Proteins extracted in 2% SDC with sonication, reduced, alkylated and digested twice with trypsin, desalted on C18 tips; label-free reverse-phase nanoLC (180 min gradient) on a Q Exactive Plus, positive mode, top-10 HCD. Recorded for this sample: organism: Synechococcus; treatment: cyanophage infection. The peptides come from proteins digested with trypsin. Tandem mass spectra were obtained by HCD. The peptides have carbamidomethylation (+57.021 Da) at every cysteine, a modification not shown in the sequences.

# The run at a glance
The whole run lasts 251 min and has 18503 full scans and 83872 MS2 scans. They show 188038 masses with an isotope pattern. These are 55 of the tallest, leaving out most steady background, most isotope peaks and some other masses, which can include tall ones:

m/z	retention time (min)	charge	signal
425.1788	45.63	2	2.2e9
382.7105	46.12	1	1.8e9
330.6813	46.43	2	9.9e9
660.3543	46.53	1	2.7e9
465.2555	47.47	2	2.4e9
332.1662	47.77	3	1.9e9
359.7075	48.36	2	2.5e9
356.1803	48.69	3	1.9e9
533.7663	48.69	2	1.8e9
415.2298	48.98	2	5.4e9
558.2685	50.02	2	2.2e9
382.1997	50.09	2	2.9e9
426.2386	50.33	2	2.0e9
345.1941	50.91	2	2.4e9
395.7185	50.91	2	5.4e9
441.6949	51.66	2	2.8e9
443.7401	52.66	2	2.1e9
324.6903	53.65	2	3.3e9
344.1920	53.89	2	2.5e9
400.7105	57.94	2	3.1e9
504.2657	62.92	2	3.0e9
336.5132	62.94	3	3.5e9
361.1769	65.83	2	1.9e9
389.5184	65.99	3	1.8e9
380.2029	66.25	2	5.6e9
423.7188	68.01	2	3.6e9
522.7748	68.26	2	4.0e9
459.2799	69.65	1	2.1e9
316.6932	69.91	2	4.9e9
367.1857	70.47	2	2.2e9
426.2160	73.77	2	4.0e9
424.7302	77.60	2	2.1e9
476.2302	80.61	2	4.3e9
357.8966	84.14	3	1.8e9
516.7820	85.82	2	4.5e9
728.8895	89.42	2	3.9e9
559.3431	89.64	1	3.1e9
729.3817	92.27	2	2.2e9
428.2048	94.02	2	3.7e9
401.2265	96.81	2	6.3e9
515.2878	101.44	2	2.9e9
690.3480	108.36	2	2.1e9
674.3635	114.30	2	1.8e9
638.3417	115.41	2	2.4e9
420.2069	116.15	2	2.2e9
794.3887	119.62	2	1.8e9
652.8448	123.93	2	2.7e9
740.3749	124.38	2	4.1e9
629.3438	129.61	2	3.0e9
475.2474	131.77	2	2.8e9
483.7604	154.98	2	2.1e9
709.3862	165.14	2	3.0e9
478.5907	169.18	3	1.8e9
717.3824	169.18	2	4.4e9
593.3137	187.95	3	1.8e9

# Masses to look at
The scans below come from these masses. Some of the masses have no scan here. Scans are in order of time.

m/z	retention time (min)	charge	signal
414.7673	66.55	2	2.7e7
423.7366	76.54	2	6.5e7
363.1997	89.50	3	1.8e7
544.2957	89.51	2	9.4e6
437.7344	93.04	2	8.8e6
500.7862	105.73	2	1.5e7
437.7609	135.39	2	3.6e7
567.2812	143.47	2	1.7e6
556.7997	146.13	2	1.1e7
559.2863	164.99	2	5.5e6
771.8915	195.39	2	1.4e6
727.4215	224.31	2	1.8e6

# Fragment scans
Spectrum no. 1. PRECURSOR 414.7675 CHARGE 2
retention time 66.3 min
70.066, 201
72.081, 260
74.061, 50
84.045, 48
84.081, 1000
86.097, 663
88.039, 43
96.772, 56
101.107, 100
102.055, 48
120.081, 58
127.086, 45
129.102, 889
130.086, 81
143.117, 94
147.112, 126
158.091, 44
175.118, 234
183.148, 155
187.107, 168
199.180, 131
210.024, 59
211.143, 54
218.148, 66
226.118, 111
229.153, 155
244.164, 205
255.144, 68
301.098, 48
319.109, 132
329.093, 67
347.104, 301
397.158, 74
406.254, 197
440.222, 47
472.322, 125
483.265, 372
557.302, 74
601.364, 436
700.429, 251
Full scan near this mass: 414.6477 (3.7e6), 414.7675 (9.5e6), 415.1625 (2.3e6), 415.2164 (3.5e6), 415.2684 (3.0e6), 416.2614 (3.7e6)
Top hit: KVEAIIR (98%)
Peak labels:
70.066, 201 <?>
72.081, 260 <imm. V>
74.061, 50 <?>
84.045, 48 <imm. E-H2O>
84.081, 1000 <imm. K-NH3>
86.097, 663 <imm. L/I>
88.039, 43 <?>
96.772, 56 <?>
101.107, 100 <a1>
102.055, 48 <imm. E>
120.081, 58 <?>
127.086, 45 <?>
129.102, 889 <?>
130.086, 81 <?>
143.117, 94 <?>
147.112, 126 <?>
158.091, 44 <y1-NH3>
175.118, 234 <y1>
183.148, 155 <?>
187.107, 168 <?>
199.180, 131 <?>
210.024, 59 <?>
211.143, 54 <b2-NH3>
218.148, 66 <?>
226.118, 111 <?>
229.153, 155 <?>
244.164, 205 <?>
255.144, 68 <?>
301.098, 48 <?>
319.109, 132 <?>
329.093, 67 <?>
347.104, 301 <?>
397.158, 74 <?>
406.254, 197 <precursor-NH3^2>
440.222, 47 <?>
472.322, 125 <y4>
483.265, 372 <?>
557.302, 74 <?>
601.364, 436 <y5>
700.429, 251 <y6>

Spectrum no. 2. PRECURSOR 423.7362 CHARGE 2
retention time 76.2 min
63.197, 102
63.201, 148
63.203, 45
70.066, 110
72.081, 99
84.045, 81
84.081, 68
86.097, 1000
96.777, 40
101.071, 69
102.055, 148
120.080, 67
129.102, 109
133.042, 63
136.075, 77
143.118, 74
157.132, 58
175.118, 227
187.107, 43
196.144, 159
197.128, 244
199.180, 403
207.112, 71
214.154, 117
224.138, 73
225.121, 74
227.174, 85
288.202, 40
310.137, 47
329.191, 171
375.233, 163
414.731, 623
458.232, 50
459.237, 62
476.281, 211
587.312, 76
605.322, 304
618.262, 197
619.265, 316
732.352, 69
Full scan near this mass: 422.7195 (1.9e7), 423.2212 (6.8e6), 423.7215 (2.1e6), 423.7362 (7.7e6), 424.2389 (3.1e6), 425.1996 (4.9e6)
Top hit: QLETSIR (99%)
Peak labels:
63.197, 102 <?>
63.201, 148 <?>
63.203, 45 <?>
70.066, 110 <?>
72.081, 99 <?>
84.045, 81 <imm. E-H2O>
84.081, 68 <?>
86.097, 1000 <imm. L/I>
96.777, 40 <?>
101.071, 69 <a1>
102.055, 148 <imm. E>
120.080, 67 <?>
129.102, 109 <?>
133.042, 63 <?>
136.075, 77 <?>
143.118, 74 <?>
157.132, 58 <?>
175.118, 227 <y1>
187.107, 43 <?>
196.144, 159 <?>
197.128, 244 <?>
199.180, 403 <?>
207.112, 71 <?>
214.154, 117 <a2>
224.138, 73 <b2-H2O>
225.121, 74 <b2-NH3>
227.174, 85 <?>
288.202, 40 <y2>
310.137, 47 <?>
329.191, 171 <?>
375.233, 163 <y3>
414.731, 623 <precursor-H2O^2>
458.232, 50 <?>
459.237, 62 <?>
476.281, 211 <y4>
587.312, 76 <y5-H2O>
605.322, 304 <y5>
618.262, 197 <?>
619.265, 316 <?>
732.352, 69 <?>

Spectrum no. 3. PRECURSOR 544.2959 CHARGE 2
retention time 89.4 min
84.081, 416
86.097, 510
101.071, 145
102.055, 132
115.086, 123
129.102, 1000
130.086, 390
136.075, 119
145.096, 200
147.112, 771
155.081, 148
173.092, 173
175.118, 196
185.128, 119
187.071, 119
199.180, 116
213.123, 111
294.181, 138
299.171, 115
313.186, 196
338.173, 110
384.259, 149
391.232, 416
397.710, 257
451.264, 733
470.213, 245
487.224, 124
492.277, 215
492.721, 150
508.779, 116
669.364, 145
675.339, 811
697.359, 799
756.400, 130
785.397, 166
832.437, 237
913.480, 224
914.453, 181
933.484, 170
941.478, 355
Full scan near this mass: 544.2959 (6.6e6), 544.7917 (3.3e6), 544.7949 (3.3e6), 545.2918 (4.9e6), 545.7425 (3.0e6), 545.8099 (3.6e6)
Top hit: ADGSRPLPFK (99%)
Peak labels:
84.081, 416 <imm. K-NH3>
86.097, 510 <imm. L/I>
101.071, 145 <?>
102.055, 132 <?>
115.086, 123 <?>
129.102, 1000 <y1-H2O>
130.086, 390 <y1-NH3>
136.075, 119 <?>
145.096, 200 <?>
147.112, 771 <y1>
155.081, 148 <?>
173.092, 173 <?>
175.118, 196 <?>
185.128, 119 <?>
187.071, 119 <b2>
199.180, 116 <?>
213.123, 111 <?>
294.181, 138 <y2>
299.171, 115 <?>
313.186, 196 <?>
338.173, 110 <?>
384.259, 149 <?>
391.232, 416 <y3>
397.710, 257 <b8^2>
451.264, 733 <y8^2>
470.213, 245 <?>
487.224, 124 <b5>
492.277, 215 <?>
492.721, 150 <?>
508.779, 116 <y9^2>
669.364, 145 <a7>
675.339, 811 <?>
697.359, 799 <b7>
756.400, 130 <?>
785.397, 166 <?>
832.437, 237 <?>
913.480, 224 <a9>
914.453, 181 <?>
933.484, 170 <?>
941.478, 355 <b9>

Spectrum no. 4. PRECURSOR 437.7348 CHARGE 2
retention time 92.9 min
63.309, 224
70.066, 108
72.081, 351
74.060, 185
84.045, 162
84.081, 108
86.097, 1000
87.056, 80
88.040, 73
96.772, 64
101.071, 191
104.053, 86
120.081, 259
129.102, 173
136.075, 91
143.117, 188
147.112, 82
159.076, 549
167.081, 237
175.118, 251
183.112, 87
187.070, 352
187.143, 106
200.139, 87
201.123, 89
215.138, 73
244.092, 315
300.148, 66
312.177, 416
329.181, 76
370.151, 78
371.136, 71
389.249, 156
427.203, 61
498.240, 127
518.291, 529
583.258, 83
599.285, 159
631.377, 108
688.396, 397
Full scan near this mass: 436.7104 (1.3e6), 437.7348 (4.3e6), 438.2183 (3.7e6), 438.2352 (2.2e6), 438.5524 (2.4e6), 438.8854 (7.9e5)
Top hit: ENIELTR (95%)
Peak labels:
63.309, 224 <?>
70.066, 108 <?>
72.081, 351 <?>
74.060, 185 <imm. T>
84.045, 162 <imm. E-H2O>
84.081, 108 <?>
86.097, 1000 <imm. L/I>
87.056, 80 <imm. N>
88.040, 73 <?>
96.772, 64 <?>
101.071, 191 <?>
104.053, 86 <?>
120.081, 259 <?>
129.102, 173 <?>
136.075, 91 <?>
143.117, 188 <?>
147.112, 82 <?>
159.076, 549 <?>
167.081, 237 <?>
175.118, 251 <y1>
183.112, 87 <?>
187.070, 352 <?>
187.143, 106 <?>
200.139, 87 <?>
201.123, 89 <?>
215.138, 73 <?>
244.092, 315 <b2>
300.148, 66 <?>
312.177, 416 <?>
329.181, 76 <a3>
370.151, 78 <?>
371.136, 71 <?>
389.249, 156 <y3>
427.203, 61 <?>
498.240, 127 <?>
518.291, 529 <y4>
583.258, 83 <?>
599.285, 159 <?>
631.377, 108 <y5>
688.396, 397 <?>

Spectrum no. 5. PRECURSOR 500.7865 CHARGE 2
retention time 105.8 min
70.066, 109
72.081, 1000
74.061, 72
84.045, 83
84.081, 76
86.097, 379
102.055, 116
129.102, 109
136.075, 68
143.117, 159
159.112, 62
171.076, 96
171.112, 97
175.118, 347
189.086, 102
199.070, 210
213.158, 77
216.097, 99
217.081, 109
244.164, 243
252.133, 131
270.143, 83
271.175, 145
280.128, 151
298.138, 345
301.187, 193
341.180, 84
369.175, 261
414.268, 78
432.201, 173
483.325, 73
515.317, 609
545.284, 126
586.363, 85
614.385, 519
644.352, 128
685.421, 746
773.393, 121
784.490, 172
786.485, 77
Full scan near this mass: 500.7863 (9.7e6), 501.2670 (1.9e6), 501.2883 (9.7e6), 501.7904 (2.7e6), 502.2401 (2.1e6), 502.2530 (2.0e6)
Top hit: ESVAVTLGPK (99%)
Peak labels:
70.066, 109 <imm. P>
72.081, 1000 <imm. V>
74.061, 72 <imm. T>
84.045, 83 <imm. E-H2O>
84.081, 76 <imm. K-NH3>
86.097, 379 <imm. L/I>
102.055, 116 <a1>
129.102, 109 <y1-H2O>
136.075, 68 <?>
143.117, 159 <VA-CO internal>
159.112, 62 <?>
171.076, 96 <?>
171.112, 97 <VA internal>
175.118, 347 <?>
189.086, 102 <a2>
199.070, 210 <b2-H2O>
213.158, 77 <?>
216.097, 99 <?>
217.081, 109 <b2>
244.164, 243 <y2>
252.133, 131 <?>
270.143, 83 <?>
271.175, 145 <?>
280.128, 151 <?>
298.138, 345 <b3-H2O>
301.187, 193 <y3>
341.180, 84 <?>
369.175, 261 <b4-H2O>
414.268, 78 <y4>
432.201, 173 <?>
483.325, 73 <?>
515.317, 609 <y5>
545.284, 126 <?>
586.363, 85 <?>
614.385, 519 <y6>
644.352, 128 <?>
685.421, 746 <y7>
773.393, 121 <?>
784.490, 172 <y8>
786.485, 77 <?>

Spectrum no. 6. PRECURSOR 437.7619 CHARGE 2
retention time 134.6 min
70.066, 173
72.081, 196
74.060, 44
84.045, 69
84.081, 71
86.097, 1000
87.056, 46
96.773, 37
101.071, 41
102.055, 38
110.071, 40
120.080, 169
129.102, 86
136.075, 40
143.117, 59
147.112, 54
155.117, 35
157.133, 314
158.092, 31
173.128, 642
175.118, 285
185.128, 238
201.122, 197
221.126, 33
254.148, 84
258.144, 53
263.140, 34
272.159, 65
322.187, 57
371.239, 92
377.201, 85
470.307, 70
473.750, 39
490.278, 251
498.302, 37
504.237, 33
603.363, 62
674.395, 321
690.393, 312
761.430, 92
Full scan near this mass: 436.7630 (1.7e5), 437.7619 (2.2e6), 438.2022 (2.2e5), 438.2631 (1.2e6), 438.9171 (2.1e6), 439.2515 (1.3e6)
Top hit: SLGFVPVR (99%)
Peak labels:
70.066, 173 <imm. P>
72.081, 196 <imm. V>
74.060, 44 <?>
84.045, 69 <?>
84.081, 71 <?>
86.097, 1000 <imm. L/I>
87.056, 46 <?>
96.773, 37 <?>
101.071, 41 <?>
102.055, 38 <?>
110.071, 40 <?>
120.080, 169 <imm. F>
129.102, 86 <?>
136.075, 40 <?>
143.117, 59 <?>
147.112, 54 <?>
155.117, 35 <?>
157.133, 314 <?>
158.092, 31 <y1-NH3>
173.128, 642 <a2>
175.118, 285 <y1>
185.128, 238 <?>
201.122, 197 <b2>
221.126, 33 <?>
254.148, 84 <?>
258.144, 53 <b3>
263.140, 34 <?>
272.159, 65 <?>
322.187, 57 <?>
371.239, 92 <y3>
377.201, 85 <?>
470.307, 70 <y4>
473.750, 39 <?>
490.278, 251 <?>
498.302, 37 <?>
504.237, 33 <?>
603.363, 62 <?>
674.395, 321 <y6>
690.393, 312 <?>
761.430, 92 <?>

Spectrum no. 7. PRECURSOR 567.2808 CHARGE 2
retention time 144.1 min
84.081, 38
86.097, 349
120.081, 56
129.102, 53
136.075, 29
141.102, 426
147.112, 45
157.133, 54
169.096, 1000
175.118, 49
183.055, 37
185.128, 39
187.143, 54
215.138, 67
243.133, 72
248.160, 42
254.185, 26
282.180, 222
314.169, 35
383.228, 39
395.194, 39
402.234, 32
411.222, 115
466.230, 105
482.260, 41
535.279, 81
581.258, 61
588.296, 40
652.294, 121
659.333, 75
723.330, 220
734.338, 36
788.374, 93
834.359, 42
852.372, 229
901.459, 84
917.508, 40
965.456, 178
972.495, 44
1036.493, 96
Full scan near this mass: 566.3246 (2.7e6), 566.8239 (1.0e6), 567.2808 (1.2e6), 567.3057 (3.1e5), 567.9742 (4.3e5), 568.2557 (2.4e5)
Top hit: PAIEAADAM[+15.9949]TK (99%)
Peak labels:
84.081, 38 <imm. K-NH3>
86.097, 349 <imm. L/I>
120.081, 56 <?>
129.102, 53 <y1-H2O>
136.075, 29 <?>
141.102, 426 <a2>
147.112, 45 <y1>
157.133, 54 <AI-CO internal>
169.096, 1000 <b2>
175.118, 49 <?>
183.055, 37 <?>
185.128, 39 <AI internal>
187.143, 54 <?>
215.138, 67 <IE-CO internal>
243.133, 72 <IE internal>
248.160, 42 <y2>
254.185, 26 <a3>
282.180, 222 <b3>
314.169, 35 <AIE internal>
383.228, 39 <a4>
395.194, 39 <y3>
402.234, 32 <y4-CH4SO>
411.222, 115 <b4>
466.230, 105 <y4>
482.260, 41 <b5>
535.279, 81 <b6-H2O>
581.258, 61 <y5>
588.296, 40 <y6-CH4SO>
652.294, 121 <y6>
659.333, 75 <y7-CH4SO>
723.330, 220 <y7>
734.338, 36 <?>
788.374, 93 <y8-CH4SO>
834.359, 42 <y8-H2O>
852.372, 229 <y8>
901.459, 84 <y9-CH4SO>
917.508, 40 <?>
965.456, 178 <y9>
972.495, 44 <y10-CH4SO>
1036.493, 96 <y10>

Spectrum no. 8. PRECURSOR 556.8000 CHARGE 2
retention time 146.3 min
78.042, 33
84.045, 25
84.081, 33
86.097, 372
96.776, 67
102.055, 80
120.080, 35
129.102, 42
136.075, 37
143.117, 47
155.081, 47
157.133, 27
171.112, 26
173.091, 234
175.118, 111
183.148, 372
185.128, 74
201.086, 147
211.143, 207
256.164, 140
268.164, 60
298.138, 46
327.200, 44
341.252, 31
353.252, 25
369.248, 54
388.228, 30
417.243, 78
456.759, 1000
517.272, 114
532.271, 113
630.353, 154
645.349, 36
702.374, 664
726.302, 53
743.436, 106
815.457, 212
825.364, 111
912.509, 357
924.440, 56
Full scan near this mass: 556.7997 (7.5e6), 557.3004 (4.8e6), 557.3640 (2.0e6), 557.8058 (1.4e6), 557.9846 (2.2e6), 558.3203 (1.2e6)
Top hit: AEPLGIDLER (99%)
Peak labels:
78.042, 33 <?>
84.045, 25 <imm. E-H2O>
84.081, 33 <?>
86.097, 372 <imm. L/I>
96.776, 67 <?>
102.055, 80 <imm. E>
120.080, 35 <?>
129.102, 42 <?>
136.075, 37 <?>
143.117, 47 <LG-CO internal>
155.081, 47 <?>
157.133, 27 <?>
171.112, 26 <LG internal>
173.091, 234 <a2>
175.118, 111 <y1>
183.148, 372 <PL-CO internal>
185.128, 74 <?>
201.086, 147 <b2>
211.143, 207 <PL internal>
256.164, 140 <?>
268.164, 60 <PLG internal>
298.138, 46 <b3>
327.200, 44 <?>
341.252, 31 <?>
353.252, 25 <?>
369.248, 54 <?>
388.228, 30 <?>
417.243, 78 <y3>
456.759, 1000 <y8^2>
517.272, 114 <?>
532.271, 113 <y4>
630.353, 154 <?>
645.349, 36 <y5>
702.374, 664 <y6>
726.302, 53 <?>
743.436, 106 <?>
815.457, 212 <y7>
825.364, 111 <?>
912.509, 357 <y8>
924.440, 56 <?>

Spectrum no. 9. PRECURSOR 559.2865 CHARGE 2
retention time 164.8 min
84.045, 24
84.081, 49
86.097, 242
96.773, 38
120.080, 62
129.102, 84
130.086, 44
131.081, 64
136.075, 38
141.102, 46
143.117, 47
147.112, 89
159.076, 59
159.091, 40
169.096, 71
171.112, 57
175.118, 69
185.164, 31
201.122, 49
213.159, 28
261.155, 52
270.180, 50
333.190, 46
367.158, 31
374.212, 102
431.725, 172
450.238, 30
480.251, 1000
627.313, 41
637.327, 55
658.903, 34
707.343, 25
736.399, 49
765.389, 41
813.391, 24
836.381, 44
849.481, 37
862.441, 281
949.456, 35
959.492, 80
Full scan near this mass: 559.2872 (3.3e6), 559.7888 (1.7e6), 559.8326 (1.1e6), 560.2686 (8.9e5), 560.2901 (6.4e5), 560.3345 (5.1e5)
Compared with scan 7, the neutral mass is about 15.99 Da lighter. Recurring here: that scan's b2 and y1. Shifted by that mass: that scan's y4 to 450.238, y7 to 707.343, y8 to 836.381, y9 to 949.456.
Top hit: PAIEAADAMTK (75%); else another sequence or form (25%)
Peak labels:
84.045, 24 <imm. E-H2O>
84.081, 49 <imm. K-NH3>
86.097, 242 <imm. L/I>
96.773, 38 <?>
120.080, 62 <?>
129.102, 84 <y1-H2O>
130.086, 44 <y1-NH3>
131.081, 64 <?>
136.075, 38 <?>
141.102, 46 <a2>
143.117, 47 <?>
147.112, 89 <y1>
159.076, 59 <?>
159.091, 40 <?>
169.096, 71 <b2>
171.112, 57 <?>
175.118, 69 <?>
185.164, 31 <?>
201.122, 49 <?>
213.159, 28 <?>
261.155, 52 <?>
270.180, 50 <?>
333.190, 46 <?>
367.158, 31 <?>
374.212, 102 <?>
431.725, 172 <?>
450.238, 30 <y4>
480.251, 1000 <?>
627.313, 41 <?>
637.327, 55 <?>
658.903, 34 <?>
707.343, 25 <y7>
736.399, 49 <?>
765.389, 41 <?>
813.391, 24 <?>
836.381, 44 <y8>
849.481, 37 <?>
862.441, 281 <?>
949.456, 35 <y9>
959.492, 80 <?>

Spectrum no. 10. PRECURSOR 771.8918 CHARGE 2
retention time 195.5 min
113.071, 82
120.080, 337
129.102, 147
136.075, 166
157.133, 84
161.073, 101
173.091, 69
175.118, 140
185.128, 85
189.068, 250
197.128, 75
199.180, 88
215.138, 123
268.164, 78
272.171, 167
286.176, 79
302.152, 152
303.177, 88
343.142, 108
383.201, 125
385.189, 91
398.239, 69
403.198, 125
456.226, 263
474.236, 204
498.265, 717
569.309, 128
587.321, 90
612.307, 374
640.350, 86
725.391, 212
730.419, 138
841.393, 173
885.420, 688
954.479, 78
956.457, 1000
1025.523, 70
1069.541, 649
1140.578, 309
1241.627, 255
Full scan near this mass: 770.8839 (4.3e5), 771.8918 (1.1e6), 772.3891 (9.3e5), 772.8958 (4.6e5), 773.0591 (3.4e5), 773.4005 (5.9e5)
Top hit: GMLTALACLNPERP (99%)
Peak labels:
113.071, 82 <?>
120.080, 337 <?>
129.102, 147 <?>
136.075, 166 <?>
157.133, 84 <AL-CO internal>
161.073, 101 <a2>
173.091, 69 <TA internal>
175.118, 140 <?>
185.128, 85 <AL internal>
189.068, 250 <b2>
197.128, 75 <LT-H2O internal>
199.180, 88 <?>
215.138, 123 <LT internal>
268.164, 78 <LTA-H2O internal>
272.171, 167 <y2>
286.176, 79 <LTA internal>
302.152, 152 <b3>
303.177, 88 <?>
343.142, 108 <?>
383.201, 125 <y3-H2O>
385.189, 91 <b4-H2O>
398.239, 69 <?>
403.198, 125 <b4>
456.226, 263 <b5-H2O>
474.236, 204 <b5>
498.265, 717 <y4>
569.309, 128 <b6-H2O>
587.321, 90 <b6>
612.307, 374 <y5>
640.350, 86 <b7-H2O>
725.391, 212 <y6>
730.419, 138 <?>
841.393, 173 <?>
885.420, 688 <y7>
954.479, 78 <?>
956.457, 1000 <y8>
1025.523, 70 <?>
1069.541, 649 <y9>
1140.578, 309 <y10>
1241.627, 255 <y11>

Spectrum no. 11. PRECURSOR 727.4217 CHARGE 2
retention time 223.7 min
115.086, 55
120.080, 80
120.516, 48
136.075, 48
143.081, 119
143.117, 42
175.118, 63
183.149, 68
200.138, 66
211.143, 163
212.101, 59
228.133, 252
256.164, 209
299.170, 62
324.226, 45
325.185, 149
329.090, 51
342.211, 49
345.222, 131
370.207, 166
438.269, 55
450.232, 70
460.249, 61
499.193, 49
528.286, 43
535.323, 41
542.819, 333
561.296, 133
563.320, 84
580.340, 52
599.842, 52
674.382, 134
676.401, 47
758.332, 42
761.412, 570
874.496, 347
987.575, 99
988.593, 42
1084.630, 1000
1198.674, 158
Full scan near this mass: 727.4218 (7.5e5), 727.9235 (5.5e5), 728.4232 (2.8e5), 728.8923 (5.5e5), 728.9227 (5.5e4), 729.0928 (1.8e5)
Top hit: AALNPLLSLTDLGR (99%)
Peak labels:
115.086, 55 <a2>
120.080, 80 <?>
120.516, 48 <?>
136.075, 48 <?>
143.081, 119 <b2>
143.117, 42 <?>
175.118, 63 <y1>
183.149, 68 <PL-CO internal>
200.138, 66 <LN-CO internal>
211.143, 163 <PL internal>
212.101, 59 <NP internal>
228.133, 252 <LN internal>
256.164, 209 <b3>
299.170, 62 <ALN internal>
324.226, 45 <PLL internal>
325.185, 149 <LNP internal>
329.090, 51 <?>
342.211, 49 <a4>
345.222, 131 <y3>
370.207, 166 <b4>
438.269, 55 <LNPL internal>
450.232, 70 <b5-NH3>
460.249, 61 <y4>
499.193, 49 <?>
528.286, 43 <?>
535.323, 41 <?>
542.819, 333 <y10^2>
561.296, 133 <y5>
563.320, 84 <b6-NH3>
580.340, 52 <b6>
599.842, 52 <y11^2>
674.382, 134 <y6>
676.401, 47 <b7-NH3>
758.332, 42 <?>
761.412, 570 <y7>
874.496, 347 <y8>
987.575, 99 <y9>
988.593, 42 <?>
1084.630, 1000 <y10>
1198.674, 158 <y11>

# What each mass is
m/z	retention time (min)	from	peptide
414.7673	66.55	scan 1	KVEAIIR
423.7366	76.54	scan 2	QLETSIR
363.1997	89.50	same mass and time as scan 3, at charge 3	ADGSRPLPFK
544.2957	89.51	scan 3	ADGSRPLPFK
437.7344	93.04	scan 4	ENIELTR
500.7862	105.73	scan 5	ESVAVTLGPK
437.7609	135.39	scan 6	SLGFVPVR
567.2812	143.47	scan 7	PAIEAADAM[+15.9949]TK
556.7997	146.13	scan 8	AEPLGIDLER
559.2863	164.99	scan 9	PAIEAADAMTK (uncertain)
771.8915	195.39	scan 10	GMLTALACLNPERP
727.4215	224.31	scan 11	AALNPLLSLTDLGR